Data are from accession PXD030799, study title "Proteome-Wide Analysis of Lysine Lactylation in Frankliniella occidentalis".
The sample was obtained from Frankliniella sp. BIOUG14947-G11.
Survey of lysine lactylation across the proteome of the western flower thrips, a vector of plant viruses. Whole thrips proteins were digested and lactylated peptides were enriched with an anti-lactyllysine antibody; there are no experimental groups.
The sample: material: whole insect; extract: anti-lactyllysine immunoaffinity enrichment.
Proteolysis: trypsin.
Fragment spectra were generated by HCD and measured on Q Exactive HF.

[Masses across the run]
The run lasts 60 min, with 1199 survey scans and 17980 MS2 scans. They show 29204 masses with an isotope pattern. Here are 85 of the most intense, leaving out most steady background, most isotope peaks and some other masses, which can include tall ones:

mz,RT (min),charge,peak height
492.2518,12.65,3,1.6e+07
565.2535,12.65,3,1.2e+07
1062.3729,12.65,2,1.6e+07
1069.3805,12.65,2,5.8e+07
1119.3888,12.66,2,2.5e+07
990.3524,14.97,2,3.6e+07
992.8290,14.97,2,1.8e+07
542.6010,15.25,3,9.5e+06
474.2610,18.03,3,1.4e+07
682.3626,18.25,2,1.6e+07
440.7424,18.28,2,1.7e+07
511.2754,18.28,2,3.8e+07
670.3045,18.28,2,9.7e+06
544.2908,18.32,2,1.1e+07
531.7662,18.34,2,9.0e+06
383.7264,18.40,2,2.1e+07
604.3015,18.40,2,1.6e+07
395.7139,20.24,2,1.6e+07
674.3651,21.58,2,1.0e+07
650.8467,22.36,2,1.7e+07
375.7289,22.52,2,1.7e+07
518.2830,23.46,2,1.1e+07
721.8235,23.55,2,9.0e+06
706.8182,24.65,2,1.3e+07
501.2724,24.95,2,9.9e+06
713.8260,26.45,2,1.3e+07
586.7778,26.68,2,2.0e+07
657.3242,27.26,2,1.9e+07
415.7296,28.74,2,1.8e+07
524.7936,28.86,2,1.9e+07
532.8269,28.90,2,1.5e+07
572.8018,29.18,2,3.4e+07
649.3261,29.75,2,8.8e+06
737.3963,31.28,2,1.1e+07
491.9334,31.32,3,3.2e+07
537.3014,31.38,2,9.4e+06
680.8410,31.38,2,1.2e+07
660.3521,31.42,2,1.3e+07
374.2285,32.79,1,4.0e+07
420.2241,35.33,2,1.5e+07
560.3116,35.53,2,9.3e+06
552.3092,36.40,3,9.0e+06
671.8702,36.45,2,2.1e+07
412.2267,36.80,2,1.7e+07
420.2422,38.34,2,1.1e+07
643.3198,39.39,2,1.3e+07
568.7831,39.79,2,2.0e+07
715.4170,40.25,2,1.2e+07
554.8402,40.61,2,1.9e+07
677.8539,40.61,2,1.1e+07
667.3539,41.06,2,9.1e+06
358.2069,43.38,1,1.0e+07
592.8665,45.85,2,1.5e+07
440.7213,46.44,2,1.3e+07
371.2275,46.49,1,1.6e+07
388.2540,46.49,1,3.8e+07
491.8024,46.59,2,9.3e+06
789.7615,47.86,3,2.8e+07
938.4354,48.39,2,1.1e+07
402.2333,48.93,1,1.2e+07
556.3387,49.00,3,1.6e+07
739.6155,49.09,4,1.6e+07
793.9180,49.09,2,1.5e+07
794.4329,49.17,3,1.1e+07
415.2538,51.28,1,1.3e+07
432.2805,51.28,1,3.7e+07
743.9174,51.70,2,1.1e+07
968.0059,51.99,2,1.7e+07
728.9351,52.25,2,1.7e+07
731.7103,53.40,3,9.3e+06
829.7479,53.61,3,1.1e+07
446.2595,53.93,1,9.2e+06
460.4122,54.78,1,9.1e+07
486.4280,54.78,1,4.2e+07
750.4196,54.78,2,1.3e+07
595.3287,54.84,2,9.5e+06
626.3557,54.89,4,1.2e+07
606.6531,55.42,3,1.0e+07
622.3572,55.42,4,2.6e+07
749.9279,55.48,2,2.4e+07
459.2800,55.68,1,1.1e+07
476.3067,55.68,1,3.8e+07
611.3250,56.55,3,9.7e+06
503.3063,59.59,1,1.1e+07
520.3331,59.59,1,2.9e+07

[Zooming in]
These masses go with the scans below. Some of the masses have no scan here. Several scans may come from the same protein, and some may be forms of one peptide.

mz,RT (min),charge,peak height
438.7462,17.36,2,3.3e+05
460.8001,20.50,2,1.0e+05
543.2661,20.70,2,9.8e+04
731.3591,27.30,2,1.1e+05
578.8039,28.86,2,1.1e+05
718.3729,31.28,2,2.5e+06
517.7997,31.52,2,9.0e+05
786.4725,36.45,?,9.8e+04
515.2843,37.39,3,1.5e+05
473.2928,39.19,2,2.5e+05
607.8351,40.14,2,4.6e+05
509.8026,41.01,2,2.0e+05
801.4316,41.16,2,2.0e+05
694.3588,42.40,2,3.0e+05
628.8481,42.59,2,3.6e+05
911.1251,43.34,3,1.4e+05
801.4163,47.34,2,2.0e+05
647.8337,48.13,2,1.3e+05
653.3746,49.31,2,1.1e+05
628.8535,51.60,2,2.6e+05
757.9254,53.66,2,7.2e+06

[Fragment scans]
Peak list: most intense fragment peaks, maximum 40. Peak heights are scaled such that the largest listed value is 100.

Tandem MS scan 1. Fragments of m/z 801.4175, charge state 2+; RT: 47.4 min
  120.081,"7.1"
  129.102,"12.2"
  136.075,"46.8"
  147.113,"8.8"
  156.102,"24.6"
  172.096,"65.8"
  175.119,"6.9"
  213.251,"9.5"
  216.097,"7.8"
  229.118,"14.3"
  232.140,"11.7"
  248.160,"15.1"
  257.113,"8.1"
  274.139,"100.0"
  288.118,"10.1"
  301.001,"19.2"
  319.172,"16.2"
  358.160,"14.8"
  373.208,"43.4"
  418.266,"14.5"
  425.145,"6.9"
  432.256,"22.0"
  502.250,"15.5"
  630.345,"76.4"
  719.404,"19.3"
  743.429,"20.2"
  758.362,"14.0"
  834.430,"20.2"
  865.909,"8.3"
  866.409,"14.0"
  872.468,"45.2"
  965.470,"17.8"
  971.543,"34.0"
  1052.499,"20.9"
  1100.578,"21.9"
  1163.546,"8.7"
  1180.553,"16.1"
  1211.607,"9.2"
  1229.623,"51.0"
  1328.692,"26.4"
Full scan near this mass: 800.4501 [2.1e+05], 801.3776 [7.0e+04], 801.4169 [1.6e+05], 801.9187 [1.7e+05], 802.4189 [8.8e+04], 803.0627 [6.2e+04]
ID: K[hydroxyisobutyryl]TGEKIGWDASAPR
Confidence in the match: 40%
Peak labels:
  120.081,"7.1" "?"
  129.102,"12.2" "?"
  136.075,"46.8" "?"
  147.113,"8.8" "?"
  156.102,"24.6" "?"
  172.096,"65.8" "?"
  175.119,"6.9" "y1"
  213.251,"9.5" "?"
  216.097,"7.8" "?"
  229.118,"14.3" "?"
  232.140,"11.7" "?"
  248.160,"15.1" "?"
  257.113,"8.1" "?"
  274.139,"100.0" "?"
  288.118,"10.1" "int TGE"
  301.001,"19.2" "?"
  319.172,"16.2" "?"
  358.160,"14.8" "?"
  373.208,"43.4" "b3"
  418.266,"14.5" "?"
  425.145,"6.9" "?"
  432.256,"22.0" "?"
  502.250,"15.5" "b4"
  630.345,"76.4" "b5"
  719.404,"19.3" "?"
  743.429,"20.2" "b6"
  758.362,"14.0" "?"
  834.430,"20.2" "?"
  865.909,"8.3" "?"
  866.409,"14.0" "?"
  872.468,"45.2" "?"
  965.470,"17.8" "?"
  971.543,"34.0" "?"
  1052.499,"20.9" "?"
  1100.578,"21.9" "y10"
  1163.546,"8.7" "?"
  1180.553,"16.1" "?"
  1211.607,"9.2" "y11-H2O"
  1229.623,"51.0" "y11"
  1328.692,"26.4" "?"

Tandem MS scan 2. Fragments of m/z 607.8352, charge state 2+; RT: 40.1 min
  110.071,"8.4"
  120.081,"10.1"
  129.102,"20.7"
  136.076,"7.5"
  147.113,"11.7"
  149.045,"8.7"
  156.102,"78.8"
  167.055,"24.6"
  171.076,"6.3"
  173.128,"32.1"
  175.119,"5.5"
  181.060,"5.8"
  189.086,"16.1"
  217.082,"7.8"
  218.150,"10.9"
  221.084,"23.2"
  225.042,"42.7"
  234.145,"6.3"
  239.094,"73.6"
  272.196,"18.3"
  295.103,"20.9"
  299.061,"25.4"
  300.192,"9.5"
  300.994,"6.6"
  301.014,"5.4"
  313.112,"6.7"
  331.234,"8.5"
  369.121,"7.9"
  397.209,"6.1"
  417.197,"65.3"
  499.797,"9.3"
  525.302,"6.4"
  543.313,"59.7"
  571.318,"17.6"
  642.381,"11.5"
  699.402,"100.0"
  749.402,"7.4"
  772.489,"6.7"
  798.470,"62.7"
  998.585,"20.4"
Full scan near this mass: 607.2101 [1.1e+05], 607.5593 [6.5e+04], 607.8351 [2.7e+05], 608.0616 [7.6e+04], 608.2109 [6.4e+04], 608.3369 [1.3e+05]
ID: SEK[Lactyl]VGVPDLAK
Confidence in the match: 90%
Peak labels:
  110.071,"8.4" "?"
  120.081,"10.1" "?"
  129.102,"20.7" "y1-H2O"
  136.076,"7.5" "?"
  147.113,"11.7" "y1"
  149.045,"8.7" "?"
  156.102,"78.8" "?"
  167.055,"24.6" "?"
  171.076,"6.3" "?"
  173.128,"32.1" "?"
  175.119,"5.5" "?"
  181.060,"5.8" "?"
  189.086,"16.1" "a2"
  217.082,"7.8" "b2"
  218.150,"10.9" "y2"
  221.084,"23.2" "?"
  225.042,"42.7" "?"
  234.145,"6.3" "?"
  239.094,"73.6" "?"
  272.196,"18.3" "int K[Lactyl]V-CO"
  295.103,"20.9" "?"
  299.061,"25.4" "?"
  300.192,"9.5" "int K[Lactyl]V"
  300.994,"6.6" "?"
  301.014,"5.4" "?"
  313.112,"6.7" "?"
  331.234,"8.5" "y3"
  369.121,"7.9" "?"
  397.209,"6.1" "int PDLA"
  417.197,"65.3" "b3"
  499.797,"9.3" "y9++"
  525.302,"6.4" "y5-H2O"
  543.313,"59.7" "y5"
  571.318,"17.6" "?"
  642.381,"11.5" "y6"
  699.402,"100.0" "y7"
  749.402,"7.4" "?"
  772.489,"6.7" "?"
  798.470,"62.7" "y8"
  998.585,"20.4" "y9"

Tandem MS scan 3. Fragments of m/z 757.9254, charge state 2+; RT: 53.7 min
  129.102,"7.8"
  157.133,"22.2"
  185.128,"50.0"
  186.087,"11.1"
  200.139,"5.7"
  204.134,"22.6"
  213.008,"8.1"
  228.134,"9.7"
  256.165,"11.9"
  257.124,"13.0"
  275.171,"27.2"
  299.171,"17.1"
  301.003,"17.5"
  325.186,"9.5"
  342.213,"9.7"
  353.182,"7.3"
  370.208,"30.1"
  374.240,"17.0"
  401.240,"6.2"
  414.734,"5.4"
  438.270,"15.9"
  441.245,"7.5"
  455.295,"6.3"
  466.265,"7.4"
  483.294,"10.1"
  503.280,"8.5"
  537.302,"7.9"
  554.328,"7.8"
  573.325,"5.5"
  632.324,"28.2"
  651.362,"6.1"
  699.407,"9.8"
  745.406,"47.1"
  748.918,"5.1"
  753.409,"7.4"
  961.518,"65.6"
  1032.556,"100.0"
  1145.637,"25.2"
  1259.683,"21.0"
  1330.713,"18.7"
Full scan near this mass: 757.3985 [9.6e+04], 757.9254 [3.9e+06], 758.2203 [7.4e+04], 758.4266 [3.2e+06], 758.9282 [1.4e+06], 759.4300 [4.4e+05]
ID: ANIAIAK[hydroxyisobutyryl]TKEDVR
Confidence in the match: 15%
Close rivals: ANIAIAKTK[hydroxyisobutyryl]EDVR [15%]
These differ only in where the modification sits.
Peak labels (first sequence):
  129.102,"7.8" "?"
  157.133,"22.2" "int IA-CO"
  185.128,"50.0" "int IA"
  186.087,"11.1" "b2"
  200.139,"5.7" "int NI-CO"
  204.134,"22.6" "?"
  213.008,"8.1" "?"
  228.134,"9.7" "int NI"
  256.165,"11.9" "int AIA"
  257.124,"13.0" "?"
  275.171,"27.2" "?"
  299.171,"17.1" "b3"
  301.003,"17.5" "?"
  325.186,"9.5" "?"
  342.213,"9.7" "a4"
  353.182,"7.3" "b4-NH3"
  370.208,"30.1" "b4"
  374.240,"17.0" "?"
  401.240,"6.2" "?"
  414.734,"5.4" "?"
  438.270,"15.9" "?"
  441.245,"7.5" "?"
  455.295,"6.3" "a5"
  466.265,"7.4" "b5-NH3"
  483.294,"10.1" "b5"
  503.280,"8.5" "?"
  537.302,"7.9" "b6-NH3"
  554.328,"7.8" "b6"
  573.325,"5.5" "y9++"
  632.324,"28.2" "?"
  651.362,"6.1" "?"
  699.407,"9.8" "?"
  745.406,"47.1" "?"
  748.918,"5.1" "p-H2O++"
  753.409,"7.4" "?"
  961.518,"65.6" "y7"
  1032.556,"100.0" "y8"
  1145.637,"25.2" "y9"
  1259.683,"21.0" "?"
  1330.713,"18.7" "?"

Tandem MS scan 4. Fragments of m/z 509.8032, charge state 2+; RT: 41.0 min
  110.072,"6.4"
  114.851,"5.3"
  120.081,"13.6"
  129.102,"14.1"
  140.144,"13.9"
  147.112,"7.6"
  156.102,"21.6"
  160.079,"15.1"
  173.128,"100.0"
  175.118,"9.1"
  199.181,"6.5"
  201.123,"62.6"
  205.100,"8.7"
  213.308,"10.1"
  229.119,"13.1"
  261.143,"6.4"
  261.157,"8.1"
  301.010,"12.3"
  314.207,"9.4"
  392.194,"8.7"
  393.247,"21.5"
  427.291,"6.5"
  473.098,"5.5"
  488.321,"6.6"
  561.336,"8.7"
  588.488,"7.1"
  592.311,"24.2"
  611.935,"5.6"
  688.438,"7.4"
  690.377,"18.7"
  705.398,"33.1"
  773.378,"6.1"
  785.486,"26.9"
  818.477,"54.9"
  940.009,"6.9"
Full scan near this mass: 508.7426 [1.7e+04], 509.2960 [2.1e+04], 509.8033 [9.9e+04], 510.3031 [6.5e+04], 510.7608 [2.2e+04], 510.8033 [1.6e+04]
ID: SILLK[Lactyl]MNK
Confidence in the match: 90%
Peak labels:
  110.072,"6.4" "?"
  114.851,"5.3" "?"
  120.081,"13.6" "?"
  129.102,"14.1" "y1-H2O"
  140.144,"13.9" "?"
  147.112,"7.6" "y1"
  156.102,"21.6" "?"
  160.079,"15.1" "?"
  173.128,"100.0" "a2"
  175.118,"9.1" "?"
  199.181,"6.5" "?"
  201.123,"62.6" "b2"
  205.100,"8.7" "?"
  213.308,"10.1" "?"
  229.119,"13.1" "?"
  261.143,"6.4" "?"
  261.157,"8.1" "y2"
  301.010,"12.3" "?"
  314.207,"9.4" "b3"
  392.194,"8.7" "y3"
  393.247,"21.5" "?"
  427.291,"6.5" "b4"
  473.098,"5.5" "?"
  488.321,"6.6" "?"
  561.336,"8.7" "?"
  588.488,"7.1" "?"
  592.311,"24.2" "y4"
  611.935,"5.6" "?"
  688.438,"7.4" "?"
  690.377,"18.7" "?"
  705.398,"33.1" "y5"
  773.378,"6.1" "?"
  785.486,"26.9" "?"
  818.477,"54.9" "y6"
  940.009,"6.9" "?"

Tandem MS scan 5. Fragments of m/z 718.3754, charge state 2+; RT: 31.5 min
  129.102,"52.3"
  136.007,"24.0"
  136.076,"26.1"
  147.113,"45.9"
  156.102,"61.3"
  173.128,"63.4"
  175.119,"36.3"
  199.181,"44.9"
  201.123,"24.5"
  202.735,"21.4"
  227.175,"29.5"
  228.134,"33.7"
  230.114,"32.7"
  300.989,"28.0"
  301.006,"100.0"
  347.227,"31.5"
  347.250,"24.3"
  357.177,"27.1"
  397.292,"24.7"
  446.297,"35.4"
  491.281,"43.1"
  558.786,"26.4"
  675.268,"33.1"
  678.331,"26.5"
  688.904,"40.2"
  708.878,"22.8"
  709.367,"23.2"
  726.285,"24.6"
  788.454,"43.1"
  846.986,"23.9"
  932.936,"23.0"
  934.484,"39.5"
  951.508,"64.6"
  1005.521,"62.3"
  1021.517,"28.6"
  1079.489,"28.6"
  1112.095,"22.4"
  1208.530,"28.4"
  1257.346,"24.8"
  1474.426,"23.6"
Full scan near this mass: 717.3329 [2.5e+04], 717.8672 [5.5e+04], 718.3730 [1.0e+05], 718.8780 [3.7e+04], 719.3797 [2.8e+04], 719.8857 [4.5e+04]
ID: LNEQYGDAVVK[Lactyl]K
Confidence in the match: 90%
Peak labels:
  129.102,"52.3" "y1-H2O"
  136.007,"24.0" "?"
  136.076,"26.1" "imm. Y"
  147.113,"45.9" "y1"
  156.102,"61.3" "?"
  173.128,"63.4" "?"
  175.119,"36.3" "?"
  199.181,"44.9" "?"
  201.123,"24.5" "?"
  202.735,"21.4" "?"
  227.175,"29.5" "?"
  228.134,"33.7" "b2"
  230.114,"32.7" "?"
  300.989,"28.0" "?"
  301.006,"100.0" "?"
  347.227,"31.5" "y2"
  347.250,"24.3" "?"
  357.177,"27.1" "b3"
  397.292,"24.7" "?"
  446.297,"35.4" "y3"
  491.281,"43.1" "?"
  558.786,"26.4" "?"
  675.268,"33.1" "?"
  678.331,"26.5" "?"
  688.904,"40.2" "?"
  708.878,"22.8" "?"
  709.367,"23.2" "p-H2O++"
  726.285,"24.6" "?"
  788.454,"43.1" "y7"
  846.986,"23.9" "?"
  932.936,"23.0" "?"
  934.484,"39.5" "y8-NH3"
  951.508,"64.6" "y8"
  1005.521,"62.3" "?"
  1021.517,"28.6" "?"
  1079.489,"28.6" "?"
  1112.095,"22.4" "?"
  1208.530,"28.4" "?"
  1257.346,"24.8" "?"
  1474.426,"23.6" "?"

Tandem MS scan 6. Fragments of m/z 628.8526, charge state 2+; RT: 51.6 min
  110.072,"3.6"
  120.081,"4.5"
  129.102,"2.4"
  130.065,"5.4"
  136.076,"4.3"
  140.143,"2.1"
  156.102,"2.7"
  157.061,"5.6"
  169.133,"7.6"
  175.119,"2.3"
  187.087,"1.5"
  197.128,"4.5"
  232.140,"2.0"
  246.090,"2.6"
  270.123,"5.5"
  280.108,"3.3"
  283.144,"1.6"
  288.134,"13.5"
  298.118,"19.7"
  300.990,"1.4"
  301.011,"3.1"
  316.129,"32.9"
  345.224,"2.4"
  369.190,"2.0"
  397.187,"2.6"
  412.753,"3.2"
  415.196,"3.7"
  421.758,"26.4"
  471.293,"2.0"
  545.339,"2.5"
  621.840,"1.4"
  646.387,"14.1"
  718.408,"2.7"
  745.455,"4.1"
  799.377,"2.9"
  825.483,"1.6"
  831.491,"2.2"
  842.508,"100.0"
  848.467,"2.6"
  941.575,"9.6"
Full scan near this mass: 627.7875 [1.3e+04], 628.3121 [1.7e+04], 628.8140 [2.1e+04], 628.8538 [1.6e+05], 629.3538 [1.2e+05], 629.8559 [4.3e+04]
ID: EWVPVTK[Lactyl]LGR
Confidence in the match: 90%
Peak labels:
  110.072,"3.6" "?"
  120.081,"4.5" "?"
  129.102,"2.4" "?"
  130.065,"5.4" "?"
  136.076,"4.3" "?"
  140.143,"2.1" "?"
  156.102,"2.7" "?"
  157.061,"5.6" "?"
  169.133,"7.6" "int VP-CO"
  175.119,"2.3" "y1"
  187.087,"1.5" "?"
  197.128,"4.5" "int VP"
  232.140,"2.0" "y2"
  246.090,"2.6" "?"
  270.123,"5.5" "?"
  280.108,"3.3" "?"
  283.144,"1.6" "?"
  288.134,"13.5" "a2"
  298.118,"19.7" "b2-H2O"
  300.990,"1.4" "?"
  301.011,"3.1" "?"
  316.129,"32.9" "b2"
  345.224,"2.4" "y3"
  369.190,"2.0" "?"
  397.187,"2.6" "b3-H2O"
  412.753,"3.2" "y7-H2O++"
  415.196,"3.7" "b3"
  421.758,"26.4" "y7++"
  471.293,"2.0" "y8++"
  545.339,"2.5" "y4"
  621.840,"1.4" "?"
  646.387,"14.1" "y5"
  718.408,"2.7" "?"
  745.455,"4.1" "y6"
  799.377,"2.9" "?"
  825.483,"1.6" "y7-NH3"
  831.491,"2.2" "?"
  842.508,"100.0" "y7"
  848.467,"2.6" "?"
  941.575,"9.6" "y8"

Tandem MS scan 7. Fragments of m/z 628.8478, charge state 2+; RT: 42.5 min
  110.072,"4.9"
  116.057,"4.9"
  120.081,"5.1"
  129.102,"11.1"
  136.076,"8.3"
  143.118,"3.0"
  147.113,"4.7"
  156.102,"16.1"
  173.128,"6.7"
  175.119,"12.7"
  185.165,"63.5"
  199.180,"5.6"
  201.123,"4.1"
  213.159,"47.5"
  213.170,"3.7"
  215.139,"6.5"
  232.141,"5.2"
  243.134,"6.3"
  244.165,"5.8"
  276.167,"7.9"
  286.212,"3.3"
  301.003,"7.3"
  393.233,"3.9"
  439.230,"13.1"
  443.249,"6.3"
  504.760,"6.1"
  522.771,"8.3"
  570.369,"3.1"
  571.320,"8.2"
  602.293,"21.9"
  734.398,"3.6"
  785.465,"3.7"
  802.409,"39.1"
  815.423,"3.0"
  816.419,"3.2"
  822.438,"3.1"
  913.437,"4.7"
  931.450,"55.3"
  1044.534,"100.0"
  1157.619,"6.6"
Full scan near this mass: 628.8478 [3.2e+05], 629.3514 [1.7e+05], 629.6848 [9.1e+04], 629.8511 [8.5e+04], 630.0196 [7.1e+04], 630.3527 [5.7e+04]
ID: VIIEK[Lactyl]YYTR
Confidence in the match: 90%
Peak labels:
  110.072,"4.9" "?"
  116.057,"4.9" "?"
  120.081,"5.1" "?"
  129.102,"11.1" "?"
  136.076,"8.3" "imm. Y"
  143.118,"3.0" "?"
  147.113,"4.7" "?"
  156.102,"16.1" "?"
  173.128,"6.7" "?"
  175.119,"12.7" "y1"
  185.165,"63.5" "a2"
  199.180,"5.6" "?"
  201.123,"4.1" "?"
  213.159,"47.5" "b2"
  213.170,"3.7" "?"
  215.139,"6.5" "int IE-CO"
  232.141,"5.2" "?"
  243.134,"6.3" "int IE"
  244.165,"5.8" "?"
  276.167,"7.9" "y2"
  286.212,"3.3" "?"
  301.003,"7.3" "?"
  393.233,"3.9" "?"
  439.230,"13.1" "y3"
  443.249,"6.3" "int IEK[Lactyl]"
  504.760,"6.1" "?"
  522.771,"8.3" "y7++"
  570.369,"3.1" "?"
  571.320,"8.2" "?"
  602.293,"21.9" "y4"
  734.398,"3.6" "?"
  785.465,"3.7" "?"
  802.409,"39.1" "y5"
  815.423,"3.0" "?"
  816.419,"3.2" "?"
  822.438,"3.1" "?"
  913.437,"4.7" "y6-H2O"
  931.450,"55.3" "y6"
  1044.534,"100.0" "y7"
  1157.619,"6.6" "y8"

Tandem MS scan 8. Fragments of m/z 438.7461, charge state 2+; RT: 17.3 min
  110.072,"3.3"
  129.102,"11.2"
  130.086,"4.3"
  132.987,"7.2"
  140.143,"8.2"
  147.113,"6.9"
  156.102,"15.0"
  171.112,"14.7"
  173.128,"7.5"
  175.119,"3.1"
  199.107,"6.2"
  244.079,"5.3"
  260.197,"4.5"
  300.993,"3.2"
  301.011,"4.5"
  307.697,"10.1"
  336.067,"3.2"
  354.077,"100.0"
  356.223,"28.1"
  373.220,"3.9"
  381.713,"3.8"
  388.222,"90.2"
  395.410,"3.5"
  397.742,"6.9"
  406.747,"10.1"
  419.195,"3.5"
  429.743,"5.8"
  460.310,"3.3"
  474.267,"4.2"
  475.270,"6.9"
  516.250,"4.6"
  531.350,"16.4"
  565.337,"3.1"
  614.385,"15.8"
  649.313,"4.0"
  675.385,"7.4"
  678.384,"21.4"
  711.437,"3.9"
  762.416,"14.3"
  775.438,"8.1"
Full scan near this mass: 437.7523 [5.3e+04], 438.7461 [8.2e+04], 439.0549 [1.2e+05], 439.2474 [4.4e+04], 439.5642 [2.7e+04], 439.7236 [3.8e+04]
ID: TPM[Oxidation]AK[Lactyl]LK
Confidence in the match: 90%
Peak labels:
  110.072,"3.3" "?"
  129.102,"11.2" "y1-H2O"
  130.086,"4.3" "y1-NH3"
  132.987,"7.2" "?"
  140.143,"8.2" "?"
  147.113,"6.9" "y1"
  156.102,"15.0" "?"
  171.112,"14.7" "a2"
  173.128,"7.5" "?"
  175.119,"3.1" "?"
  199.107,"6.2" "b2"
  244.079,"5.3" "?"
  260.197,"4.5" "y2"
  300.993,"3.2" "?"
  301.011,"4.5" "?"
  307.697,"10.1" "?"
  336.067,"3.2" "?"
  354.077,"100.0" "?"
  356.223,"28.1" "y6-CH4SO++"
  373.220,"3.9" "?"
  381.713,"3.8" "?"
  388.222,"90.2" "y6++"
  395.410,"3.5" "?"
  397.742,"6.9" "?"
  406.747,"10.1" "p-CH4SO++"
  419.195,"3.5" "int M[Oxidation]AK[Lactyl]"
  429.743,"5.8" "p-H2O++"
  460.310,"3.3" "y3"
  474.267,"4.2" "?"
  475.270,"6.9" "?"
  516.250,"4.6" "int PM[Oxidation]AK[Lactyl]"
  531.350,"16.4" "y4"
  565.337,"3.1" "?"
  614.385,"15.8" "y5-CH4SO"
  649.313,"4.0" "?"
  675.385,"7.4" "?"
  678.384,"21.4" "y5"
  711.437,"3.9" "y6-CH4SO"
  762.416,"14.3" "?"
  775.438,"8.1" "y6"

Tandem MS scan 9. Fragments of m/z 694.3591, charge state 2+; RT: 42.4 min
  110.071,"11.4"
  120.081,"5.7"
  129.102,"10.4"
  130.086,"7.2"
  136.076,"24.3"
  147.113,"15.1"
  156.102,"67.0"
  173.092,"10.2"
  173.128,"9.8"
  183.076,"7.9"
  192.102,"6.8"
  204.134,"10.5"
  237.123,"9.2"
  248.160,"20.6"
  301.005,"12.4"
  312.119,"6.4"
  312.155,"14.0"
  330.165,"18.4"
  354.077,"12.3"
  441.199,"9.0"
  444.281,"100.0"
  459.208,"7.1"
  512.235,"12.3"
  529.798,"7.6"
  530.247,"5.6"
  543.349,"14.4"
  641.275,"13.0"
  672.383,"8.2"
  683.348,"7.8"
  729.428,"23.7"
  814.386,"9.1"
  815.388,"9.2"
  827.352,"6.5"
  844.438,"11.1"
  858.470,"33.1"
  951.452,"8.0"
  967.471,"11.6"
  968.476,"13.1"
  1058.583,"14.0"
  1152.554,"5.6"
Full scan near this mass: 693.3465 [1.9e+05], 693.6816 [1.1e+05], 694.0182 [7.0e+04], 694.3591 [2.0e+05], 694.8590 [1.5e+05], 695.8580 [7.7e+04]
ID: EAEK[Lactyl]EWVPVTK
Confidence in the match: 90%
Peak labels:
  110.071,"11.4" "?"
  120.081,"5.7" "?"
  129.102,"10.4" "y1-H2O"
  130.086,"7.2" "y1-NH3"
  136.076,"24.3" "?"
  147.113,"15.1" "y1"
  156.102,"67.0" "?"
  173.092,"10.2" "a2"
  173.128,"9.8" "?"
  183.076,"7.9" "b2-H2O"
  192.102,"6.8" "?"
  204.134,"10.5" "?"
  237.123,"9.2" "?"
  248.160,"20.6" "y2"
  301.005,"12.4" "?"
  312.119,"6.4" "b3-H2O"
  312.155,"14.0" "int EK[Lactyl]-H2O"
  330.165,"18.4" "int EK[Lactyl]"
  354.077,"12.3" "?"
  441.199,"9.0" "int EK[Lactyl]E-H2O"
  444.281,"100.0" "y4"
  459.208,"7.1" "int EK[Lactyl]E"
  512.235,"12.3" "b4-H2O"
  529.798,"7.6" "y8++"
  530.247,"5.6" "b4"
  543.349,"14.4" "y5"
  641.275,"13.0" "b5-H2O"
  672.383,"8.2" "?"
  683.348,"7.8" "?"
  729.428,"23.7" "y6"
  814.386,"9.1" "?"
  815.388,"9.2" "?"
  827.352,"6.5" "b6-H2O"
  844.438,"11.1" "?"
  858.470,"33.1" "y7"
  951.452,"8.0" "?"
  967.471,"11.6" "?"
  968.476,"13.1" "?"
  1058.583,"14.0" "y8"
  1152.554,"5.6" "?"

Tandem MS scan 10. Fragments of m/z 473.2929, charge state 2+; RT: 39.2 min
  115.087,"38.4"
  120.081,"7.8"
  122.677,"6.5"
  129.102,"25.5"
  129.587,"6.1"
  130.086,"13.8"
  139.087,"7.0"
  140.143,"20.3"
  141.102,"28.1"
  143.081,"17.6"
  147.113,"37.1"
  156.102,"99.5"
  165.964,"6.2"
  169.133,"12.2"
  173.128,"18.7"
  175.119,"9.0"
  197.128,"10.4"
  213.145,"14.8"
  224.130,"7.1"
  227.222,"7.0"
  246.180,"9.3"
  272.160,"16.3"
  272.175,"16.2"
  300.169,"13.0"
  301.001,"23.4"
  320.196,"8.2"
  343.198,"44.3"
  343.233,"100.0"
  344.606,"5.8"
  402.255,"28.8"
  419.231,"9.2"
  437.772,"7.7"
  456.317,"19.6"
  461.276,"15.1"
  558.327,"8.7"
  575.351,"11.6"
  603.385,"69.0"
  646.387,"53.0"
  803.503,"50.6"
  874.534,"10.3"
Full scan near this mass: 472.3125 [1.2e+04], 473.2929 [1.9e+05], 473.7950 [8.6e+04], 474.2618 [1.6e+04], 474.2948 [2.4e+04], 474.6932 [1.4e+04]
ID: AAK[Lactyl]FLPVK
Confidence in the match: 90%
Peak labels:
  115.087,"38.4" "a2"
  120.081,"7.8" "imm. F"
  122.677,"6.5" "?"
  129.102,"25.5" "y1-H2O"
  129.587,"6.1" "?"
  130.086,"13.8" "y1-NH3"
  139.087,"7.0" "?"
  140.143,"20.3" "?"
  141.102,"28.1" "?"
  143.081,"17.6" "b2"
  147.113,"37.1" "y1"
  156.102,"99.5" "?"
  165.964,"6.2" "?"
  169.133,"12.2" "int PV-CO"
  173.128,"18.7" "?"
  175.119,"9.0" "?"
  197.128,"10.4" "int PV"
  213.145,"14.8" "?"
  224.130,"7.1" "?"
  227.222,"7.0" "?"
  246.180,"9.3" "y2"
  272.160,"16.3" "int AK[Lactyl]"
  272.175,"16.2" "?"
  300.169,"13.0" "?"
  301.001,"23.4" "?"
  320.196,"8.2" "?"
  343.198,"44.3" "b3"
  343.233,"100.0" "y3"
  344.606,"5.8" "?"
  402.255,"28.8" "y6++"
  419.231,"9.2" "int AK[Lactyl]F"
  437.772,"7.7" "y7++"
  456.317,"19.6" "y4"
  461.276,"15.1" "int K[Lactyl]FL"
  558.327,"8.7" "int K[Lactyl]FLP"
  575.351,"11.6" "?"
  603.385,"69.0" "y5"
  646.387,"53.0" "?"
  803.503,"50.6" "y6"
  874.534,"10.3" "y7"

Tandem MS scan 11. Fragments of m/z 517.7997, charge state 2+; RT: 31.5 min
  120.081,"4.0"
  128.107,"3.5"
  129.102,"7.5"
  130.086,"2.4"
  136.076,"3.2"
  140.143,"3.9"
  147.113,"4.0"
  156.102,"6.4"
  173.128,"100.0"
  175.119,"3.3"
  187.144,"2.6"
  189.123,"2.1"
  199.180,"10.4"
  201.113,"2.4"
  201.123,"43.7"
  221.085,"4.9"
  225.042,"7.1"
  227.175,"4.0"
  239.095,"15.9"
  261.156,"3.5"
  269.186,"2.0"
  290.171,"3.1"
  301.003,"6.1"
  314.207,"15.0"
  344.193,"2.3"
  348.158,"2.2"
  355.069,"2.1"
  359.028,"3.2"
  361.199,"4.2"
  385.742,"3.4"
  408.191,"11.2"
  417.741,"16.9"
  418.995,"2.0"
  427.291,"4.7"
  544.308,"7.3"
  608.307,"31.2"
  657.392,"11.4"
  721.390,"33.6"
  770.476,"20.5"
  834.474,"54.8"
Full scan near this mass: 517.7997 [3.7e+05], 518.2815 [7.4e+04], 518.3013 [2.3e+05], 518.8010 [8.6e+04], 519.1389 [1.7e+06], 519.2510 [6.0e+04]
Against scan 4, this peptide measures about 15.99 Da heavier. The peaks in common include that scan's b2, b3, b4, y1 and y2. Moved by the same mass: that scan's y3 to 408.191, y4 to 608.307, y5 to 721.390, y6 to 834.474.
ID: SILLK[Lactyl]M[Oxidation]NK
Confidence in the match: 90%
Peak labels:
  120.081,"4.0" "?"
  128.107,"3.5" "?"
  129.102,"7.5" "y1-H2O"
  130.086,"2.4" "y1-NH3"
  136.076,"3.2" "?"
  140.143,"3.9" "?"
  147.113,"4.0" "y1"
  156.102,"6.4" "?"
  173.128,"100.0" "a2"
  175.119,"3.3" "?"
  187.144,"2.6" "?"
  189.123,"2.1" "?"
  199.180,"10.4" "int IL-CO"
  201.113,"2.4" "?"
  201.123,"43.7" "b2"
  221.085,"4.9" "?"
  225.042,"7.1" "?"
  227.175,"4.0" "int IL"
  239.095,"15.9" "?"
  261.156,"3.5" "y2"
  269.186,"2.0" "?"
  290.171,"3.1" "?"
  301.003,"6.1" "?"
  314.207,"15.0" "b3"
  344.193,"2.3" "y3-CH4SO"
  348.158,"2.2" "int K[Lactyl]M[Oxidation]"
  355.069,"2.1" "?"
  359.028,"3.2" "?"
  361.199,"4.2" "y5++"
  385.742,"3.4" "y6-CH4SO++"
  408.191,"11.2" "y3"
  417.741,"16.9" "y6++"
  418.995,"2.0" "?"
  427.291,"4.7" "b4"
  544.308,"7.3" "y4-CH4SO"
  608.307,"31.2" "y4"
  657.392,"11.4" "y5-CH4SO"
  721.390,"33.6" "y5"
  770.476,"20.5" "y6-CH4SO"
  834.474,"54.8" "y6"

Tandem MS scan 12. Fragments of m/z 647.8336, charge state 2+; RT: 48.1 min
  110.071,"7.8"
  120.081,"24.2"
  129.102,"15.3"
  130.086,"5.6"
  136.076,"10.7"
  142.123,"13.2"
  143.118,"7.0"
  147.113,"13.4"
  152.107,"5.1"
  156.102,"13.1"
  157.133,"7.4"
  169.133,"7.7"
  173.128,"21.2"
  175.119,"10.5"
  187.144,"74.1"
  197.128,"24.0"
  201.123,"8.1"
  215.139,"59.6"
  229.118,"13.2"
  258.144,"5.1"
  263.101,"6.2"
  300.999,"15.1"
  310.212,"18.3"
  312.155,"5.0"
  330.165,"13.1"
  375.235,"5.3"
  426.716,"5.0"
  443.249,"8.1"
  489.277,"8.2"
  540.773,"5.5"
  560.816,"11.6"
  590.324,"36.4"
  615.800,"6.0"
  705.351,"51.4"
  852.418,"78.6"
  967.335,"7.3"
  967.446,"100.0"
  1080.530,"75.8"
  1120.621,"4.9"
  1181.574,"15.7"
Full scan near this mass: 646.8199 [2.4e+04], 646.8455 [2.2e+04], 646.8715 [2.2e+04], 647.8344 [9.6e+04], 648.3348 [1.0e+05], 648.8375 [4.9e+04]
ID: LTLDFDTNK[Lactyl]R
Confidence in the match: 90%
Peak labels:
  110.071,"7.8" "?"
  120.081,"24.2" "imm. F"
  129.102,"15.3" "?"
  130.086,"5.6" "?"
  136.076,"10.7" "?"
  142.123,"13.2" "?"
  143.118,"7.0" "?"
  147.113,"13.4" "?"
  152.107,"5.1" "?"
  156.102,"13.1" "?"
  157.133,"7.4" "?"
  169.133,"7.7" "?"
  173.128,"21.2" "?"
  175.119,"10.5" "y1"
  187.144,"74.1" "a2"
  197.128,"24.0" "b2-H2O"
  201.123,"8.1" "int LD-CO"
  215.139,"59.6" "b2"
  229.118,"13.2" "int LD"
  258.144,"5.1" "?"
  263.101,"6.2" "int DF"
  300.999,"15.1" "?"
  310.212,"18.3" "b3-H2O"
  312.155,"5.0" "int TLD-H2O"
  330.165,"13.1" "int TLD"
  375.235,"5.3" "y2"
  426.716,"5.0" "y6++"
  443.249,"8.1" "b4"
  489.277,"8.2" "y3"
  540.773,"5.5" "y8++"
  560.816,"11.6" "?"
  590.324,"36.4" "?"
  615.800,"6.0" "?"
  705.351,"51.4" "?"
  852.418,"78.6" "y6"
  967.335,"7.3" "?"
  967.446,"100.0" "y7"
  1080.530,"75.8" "y8"
  1120.621,"4.9" "?"
  1181.574,"15.7" "y9"

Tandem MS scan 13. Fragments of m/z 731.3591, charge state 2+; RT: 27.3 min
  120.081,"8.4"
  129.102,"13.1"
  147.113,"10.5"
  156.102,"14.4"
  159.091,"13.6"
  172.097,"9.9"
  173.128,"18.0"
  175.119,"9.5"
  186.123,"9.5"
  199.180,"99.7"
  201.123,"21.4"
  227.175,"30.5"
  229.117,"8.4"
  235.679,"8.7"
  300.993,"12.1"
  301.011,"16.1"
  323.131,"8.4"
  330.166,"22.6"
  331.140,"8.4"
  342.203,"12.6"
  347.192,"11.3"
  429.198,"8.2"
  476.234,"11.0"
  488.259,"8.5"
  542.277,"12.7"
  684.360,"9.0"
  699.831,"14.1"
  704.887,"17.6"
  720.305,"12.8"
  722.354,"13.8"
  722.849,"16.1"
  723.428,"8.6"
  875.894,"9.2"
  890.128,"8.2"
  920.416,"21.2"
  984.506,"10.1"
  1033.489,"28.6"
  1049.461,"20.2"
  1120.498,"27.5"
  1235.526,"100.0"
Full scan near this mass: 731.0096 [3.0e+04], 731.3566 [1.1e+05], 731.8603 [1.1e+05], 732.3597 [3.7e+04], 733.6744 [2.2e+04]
ID: IIDAEK[Lactyl]DEEAEK
Confidence in the match: 90%
Peak labels:
  120.081,"8.4" "?"
  129.102,"13.1" "y1-H2O"
  147.113,"10.5" "y1"
  156.102,"14.4" "?"
  159.091,"13.6" "?"
  172.097,"9.9" "?"
  173.128,"18.0" "?"
  175.119,"9.5" "?"
  186.123,"9.5" "?"
  199.180,"99.7" "a2"
  201.123,"21.4" "int ID-CO"
  227.175,"30.5" "b2"
  229.117,"8.4" "int ID"
  235.679,"8.7" "?"
  300.993,"12.1" "?"
  301.011,"16.1" "?"
  323.131,"8.4" "?"
  330.166,"22.6" "y3-NH3"
  331.140,"8.4" "?"
  342.203,"12.6" "b3"
  347.192,"11.3" "y3"
  429.198,"8.2" "int IDAE"
  476.234,"11.0" "y4"
  488.259,"8.5" "?"
  542.277,"12.7" "b5"
  684.360,"9.0" "?"
  699.831,"14.1" "?"
  704.887,"17.6" "?"
  720.305,"12.8" "y6"
  722.354,"13.8" "?"
  722.849,"16.1" "?"
  723.428,"8.6" "?"
  875.894,"9.2" "?"
  890.128,"8.2" "?"
  920.416,"21.2" "y7"
  984.506,"10.1" "?"
  1033.489,"28.6" "?"
  1049.461,"20.2" "y8"
  1120.498,"27.5" "y9"
  1235.526,"100.0" "y10"

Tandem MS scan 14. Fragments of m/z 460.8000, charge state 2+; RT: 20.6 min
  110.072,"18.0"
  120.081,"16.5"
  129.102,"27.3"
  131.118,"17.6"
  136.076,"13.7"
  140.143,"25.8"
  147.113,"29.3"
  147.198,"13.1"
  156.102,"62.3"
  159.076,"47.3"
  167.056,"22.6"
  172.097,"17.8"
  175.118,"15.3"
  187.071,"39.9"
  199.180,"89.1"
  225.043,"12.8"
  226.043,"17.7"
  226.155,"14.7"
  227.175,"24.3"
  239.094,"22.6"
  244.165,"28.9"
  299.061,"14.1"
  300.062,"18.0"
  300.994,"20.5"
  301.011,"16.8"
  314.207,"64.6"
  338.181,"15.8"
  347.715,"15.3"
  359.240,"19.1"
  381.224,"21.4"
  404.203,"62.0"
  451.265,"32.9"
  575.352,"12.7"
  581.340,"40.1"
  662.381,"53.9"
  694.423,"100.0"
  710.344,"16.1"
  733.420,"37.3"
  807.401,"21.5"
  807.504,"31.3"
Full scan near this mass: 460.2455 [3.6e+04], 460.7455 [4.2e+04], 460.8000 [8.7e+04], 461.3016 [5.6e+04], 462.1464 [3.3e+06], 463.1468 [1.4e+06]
ID: LLLK[Lactyl]HPK
Confidence in the match: 90%
Peak labels:
  110.072,"18.0" "imm. H"
  120.081,"16.5" "?"
  129.102,"27.3" "y1-H2O"
  131.118,"17.6" "?"
  136.076,"13.7" "?"
  140.143,"25.8" "?"
  147.113,"29.3" "y1"
  147.198,"13.1" "?"
  156.102,"62.3" "?"
  159.076,"47.3" "?"
  167.056,"22.6" "?"
  172.097,"17.8" "?"
  175.118,"15.3" "?"
  187.071,"39.9" "?"
  199.180,"89.1" "a2"
  225.043,"12.8" "?"
  226.043,"17.7" "?"
  226.155,"14.7" "y2-H2O"
  227.175,"24.3" "b2"
  239.094,"22.6" "?"
  244.165,"28.9" "y2"
  299.061,"14.1" "?"
  300.062,"18.0" "?"
  300.994,"20.5" "?"
  301.011,"16.8" "?"
  314.207,"64.6" "?"
  338.181,"15.8" "?"
  347.715,"15.3" "y5++"
  359.240,"19.1" "?"
  381.224,"21.4" "y3"
  404.203,"62.0" "?"
  451.265,"32.9" "int LK[Lactyl]H"
  575.352,"12.7" "?"
  581.340,"40.1" "y4"
  662.381,"53.9" "?"
  694.423,"100.0" "y5"
  710.344,"16.1" "?"
  733.420,"37.3" "?"
  807.401,"21.5" "?"
  807.504,"31.3" "y6"

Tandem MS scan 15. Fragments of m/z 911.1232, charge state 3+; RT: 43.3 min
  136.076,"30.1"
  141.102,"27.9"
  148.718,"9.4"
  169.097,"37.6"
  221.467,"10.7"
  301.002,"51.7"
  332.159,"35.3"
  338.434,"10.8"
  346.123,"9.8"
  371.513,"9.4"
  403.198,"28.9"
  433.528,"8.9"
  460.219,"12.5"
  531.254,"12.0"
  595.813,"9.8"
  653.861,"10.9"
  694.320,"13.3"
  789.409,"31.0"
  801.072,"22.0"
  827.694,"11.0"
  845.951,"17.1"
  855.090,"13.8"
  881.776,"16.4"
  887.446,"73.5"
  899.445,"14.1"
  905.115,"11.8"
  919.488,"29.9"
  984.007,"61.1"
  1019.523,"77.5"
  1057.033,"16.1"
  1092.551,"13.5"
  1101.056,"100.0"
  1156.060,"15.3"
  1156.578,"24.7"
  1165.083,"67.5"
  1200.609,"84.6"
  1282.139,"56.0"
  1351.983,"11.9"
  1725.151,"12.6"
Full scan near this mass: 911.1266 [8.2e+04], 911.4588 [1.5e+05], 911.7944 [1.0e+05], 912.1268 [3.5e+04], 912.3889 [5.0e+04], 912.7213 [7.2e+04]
ID: APYAQYAEFLSK[Lactyl]NHRPVTQRPDA
Confidence in the match: 40%
Peak labels:
  136.076,"30.1" "imm. Y"
  141.102,"27.9" "a2"
  148.718,"9.4" "?"
  169.097,"37.6" "b2"
  221.467,"10.7" "?"
  301.002,"51.7" "?"
  332.159,"35.3" "b3"
  338.434,"10.8" "?"
  346.123,"9.8" "?"
  371.513,"9.4" "?"
  403.198,"28.9" "b4"
  433.528,"8.9" "?"
  460.219,"12.5" "int PYAQ"
  531.254,"12.0" "b5"
  595.813,"9.8" "?"
  653.861,"10.9" "?"
  694.320,"13.3" "b6"
  789.409,"31.0" "y13++"
  801.072,"22.0" "?"
  827.694,"11.0" "?"
  845.951,"17.1" "y14++"
  855.090,"13.8" "y21+++"
  881.776,"16.4" "?"
  887.446,"73.5" "y22+++"
  899.445,"14.1" "?"
  905.115,"11.8" "p-H2O+++"
  919.488,"29.9" "y15++"
  984.007,"61.1" "y16++"
  1019.523,"77.5" "y17++"
  1057.033,"16.1" "?"
  1092.551,"13.5" "y18-NH3++"
  1101.056,"100.0" "y18++"
  1156.060,"15.3" "?"
  1156.578,"24.7" "y19-NH3++"
  1165.083,"67.5" "y19++"
  1200.609,"84.6" "y20++"
  1282.139,"56.0" "y21++"
  1351.983,"11.9" "?"
  1725.151,"12.6" "?"

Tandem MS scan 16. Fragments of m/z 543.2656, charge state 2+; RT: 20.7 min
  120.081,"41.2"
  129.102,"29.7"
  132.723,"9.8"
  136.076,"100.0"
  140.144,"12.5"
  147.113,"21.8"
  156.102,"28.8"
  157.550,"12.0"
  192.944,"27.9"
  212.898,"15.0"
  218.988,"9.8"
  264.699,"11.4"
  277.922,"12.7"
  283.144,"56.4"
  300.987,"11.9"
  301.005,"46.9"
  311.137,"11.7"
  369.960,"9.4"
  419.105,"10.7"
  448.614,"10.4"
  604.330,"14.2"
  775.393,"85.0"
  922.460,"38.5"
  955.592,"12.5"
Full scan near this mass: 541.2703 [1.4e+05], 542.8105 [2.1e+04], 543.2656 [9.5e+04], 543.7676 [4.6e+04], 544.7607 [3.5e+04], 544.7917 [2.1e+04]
ID: YFGNK[Lactyl]EQK
Confidence in the match: 90%
Peak labels:
  120.081,"41.2" "imm. F"
  129.102,"29.7" "y1-H2O"
  132.723,"9.8" "?"
  136.076,"100.0" "imm. Y"
  140.144,"12.5" "?"
  147.113,"21.8" "y1"
  156.102,"28.8" "?"
  157.550,"12.0" "?"
  192.944,"27.9" "?"
  212.898,"15.0" "?"
  218.988,"9.8" "?"
  264.699,"11.4" "?"
  277.922,"12.7" "?"
  283.144,"56.4" "a2"
  300.987,"11.9" "?"
  301.005,"46.9" "?"
  311.137,"11.7" "b2"
  369.960,"9.4" "?"
  419.105,"10.7" "?"
  448.614,"10.4" "?"
  604.330,"14.2" "y4"
  775.393,"85.0" "y6"
  922.460,"38.5" "y7"
  955.592,"12.5" "?"

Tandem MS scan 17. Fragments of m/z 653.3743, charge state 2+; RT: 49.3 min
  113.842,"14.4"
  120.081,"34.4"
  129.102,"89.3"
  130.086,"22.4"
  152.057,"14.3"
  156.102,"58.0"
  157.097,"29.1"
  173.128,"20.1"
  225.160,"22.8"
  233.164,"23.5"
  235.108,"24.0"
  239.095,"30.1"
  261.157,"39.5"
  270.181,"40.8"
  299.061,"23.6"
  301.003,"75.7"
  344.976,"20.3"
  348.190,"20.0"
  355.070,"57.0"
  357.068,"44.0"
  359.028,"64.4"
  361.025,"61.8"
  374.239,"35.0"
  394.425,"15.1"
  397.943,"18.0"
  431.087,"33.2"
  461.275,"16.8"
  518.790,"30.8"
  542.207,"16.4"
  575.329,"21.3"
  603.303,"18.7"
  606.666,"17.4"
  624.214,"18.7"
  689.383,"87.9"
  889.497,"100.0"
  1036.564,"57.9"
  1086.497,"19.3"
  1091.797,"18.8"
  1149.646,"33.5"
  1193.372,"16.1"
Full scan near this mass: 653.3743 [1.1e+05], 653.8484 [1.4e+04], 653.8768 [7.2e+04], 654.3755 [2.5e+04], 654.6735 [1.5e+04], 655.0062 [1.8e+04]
ID: GVLFK[Lactyl]SEVLNK
Confidence in the match: 90%
Peak labels:
  113.842,"14.4" "?"
  120.081,"34.4" "imm. F"
  129.102,"89.3" "a2"
  130.086,"22.4" "y1-NH3"
  152.057,"14.3" "?"
  156.102,"58.0" "?"
  157.097,"29.1" "b2"
  173.128,"20.1" "?"
  225.160,"22.8" "?"
  233.164,"23.5" "?"
  235.108,"24.0" "?"
  239.095,"30.1" "?"
  261.157,"39.5" "y2"
  270.181,"40.8" "b3"
  299.061,"23.6" "?"
  301.003,"75.7" "?"
  344.976,"20.3" "?"
  348.190,"20.0" "int FK[Lactyl]"
  355.070,"57.0" "?"
  357.068,"44.0" "?"
  359.028,"64.4" "?"
  361.025,"61.8" "?"
  374.239,"35.0" "y3"
  394.425,"15.1" "?"
  397.943,"18.0" "?"
  431.087,"33.2" "?"
  461.275,"16.8" "int LFK[Lactyl]"
  518.790,"30.8" "y8++"
  542.207,"16.4" "?"
  575.329,"21.3" "y9++"
  603.303,"18.7" "?"
  606.666,"17.4" "?"
  624.214,"18.7" "?"
  689.383,"87.9" "y6"
  889.497,"100.0" "y7"
  1036.564,"57.9" "y8"
  1086.497,"19.3" "?"
  1091.797,"18.8" "?"
  1149.646,"33.5" "y9"
  1193.372,"16.1" "?"

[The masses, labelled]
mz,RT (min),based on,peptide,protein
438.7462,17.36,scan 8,TPM[Oxidation]AK[Lactyl]LK,a variant or close relative of acetyl-CoA C-acyltransferase (A0A6J1S0W3)
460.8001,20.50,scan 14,LLLK[Lactyl]HPK,Saccharopine dehydrogenase-like oxidoreductase (A0A6J1T6T5)
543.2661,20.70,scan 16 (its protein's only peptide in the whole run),YFGNK[Lactyl]EQK,"Short-chain specific acyl-CoA dehydrogenase, mitochondrial (A0A9C6UC01) (rests on one peptide)"
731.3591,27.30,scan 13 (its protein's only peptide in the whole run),IIDAEK[Lactyl]DEEAEK,Proteasome subunit alpha type (A0A6J1T960) (rests on one peptide)
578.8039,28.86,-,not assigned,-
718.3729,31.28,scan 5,LNEQYGDAVVK[Lactyl]K,Angiotensin-converting enzyme (A0A9C6XAN6)
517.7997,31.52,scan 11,SILLK[Lactyl]M[Oxidation]NK,acetyl-CoA C-acyltransferase (A0A6J1S0W3)
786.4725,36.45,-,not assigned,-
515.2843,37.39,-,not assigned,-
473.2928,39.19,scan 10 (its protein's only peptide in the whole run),AAK[Lactyl]FLPVK,Trimeric intracellular cation channel type 1B.1 (A0A9C6XTB5) (rests on one peptide)
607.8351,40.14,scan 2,SEK[Lactyl]VGVPDLAK,acetyl-CoA C-acyltransferase (A0A6J1S0W3)
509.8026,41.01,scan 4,SILLK[Lactyl]MNK,acetyl-CoA C-acyltransferase (A0A6J1S0W3)
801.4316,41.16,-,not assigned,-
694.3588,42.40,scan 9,EAEK[Lactyl]EWVPVTK,Small ribosomal subunit protein uS5 (A0A6J1TG23)
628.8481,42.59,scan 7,VIIEK[Lactyl]YYTR,Small ribosomal subunit protein eS17 (A0A6J1T605)
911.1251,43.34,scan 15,APYAQYAEFLSK[Lactyl]NHRPVTQRPDA (only a guess),"Small ribosomal subunit protein uS5 (A0A6J1TG23), if the peptide is right"
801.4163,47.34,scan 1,K[hydroxyisobutyryl]TGEKIGWDASAPR (only a guess),"Angiotensin-converting enzyme (A0A9C6XAN6), if the peptide is right"
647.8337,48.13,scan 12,LTLDFDTNK[Lactyl]R,Small ribosomal subunit protein eS17 (A0A6J1T605)
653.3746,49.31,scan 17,GVLFK[Lactyl]SEVLNK,Saccharopine dehydrogenase-like oxidoreductase (A0A6J1T6T5)
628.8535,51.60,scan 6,EWVPVTK[Lactyl]LGR,Small ribosomal subunit protein uS5 (A0A6J1TG23)
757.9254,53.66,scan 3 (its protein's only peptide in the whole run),ANIAIAK[hydroxyisobutyryl]TKEDVR (only a guess),"Venom carboxylesterase-6 (A0AAE1HKU1), if the peptide is right (rests on one peptide)"

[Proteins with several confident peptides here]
- Scans 2, 4, 8 and 11: 3 peptides of acetyl-CoA C-acyltransferase (LOC113203672, A0A6J1S0W3, Frankliniella occidentalis) or of its close relatives.
- Scans 6 and 9: 2 peptides of Small ribosomal subunit protein uS5 (LOC113216669, A0A6J1TG23, Frankliniella occidentalis). These scans cover residues 42-55 of its 273 residues. Scan 15 may belong here too.
- Scans 7 and 12: 2 peptides of Small ribosomal subunit protein eS17 (LOC113214014, A0A6J1T605, Frankliniella occidentalis). These scans cover residues 15-33 of its 131 residues.
- Scans 14 and 17: 2 peptides of Saccharopine dehydrogenase-like oxidoreductase (LOC113213949, A0A6J1T6T5, Frankliniella occidentalis). These scans cover residues 226-236 and 301-307 of its 422 residues.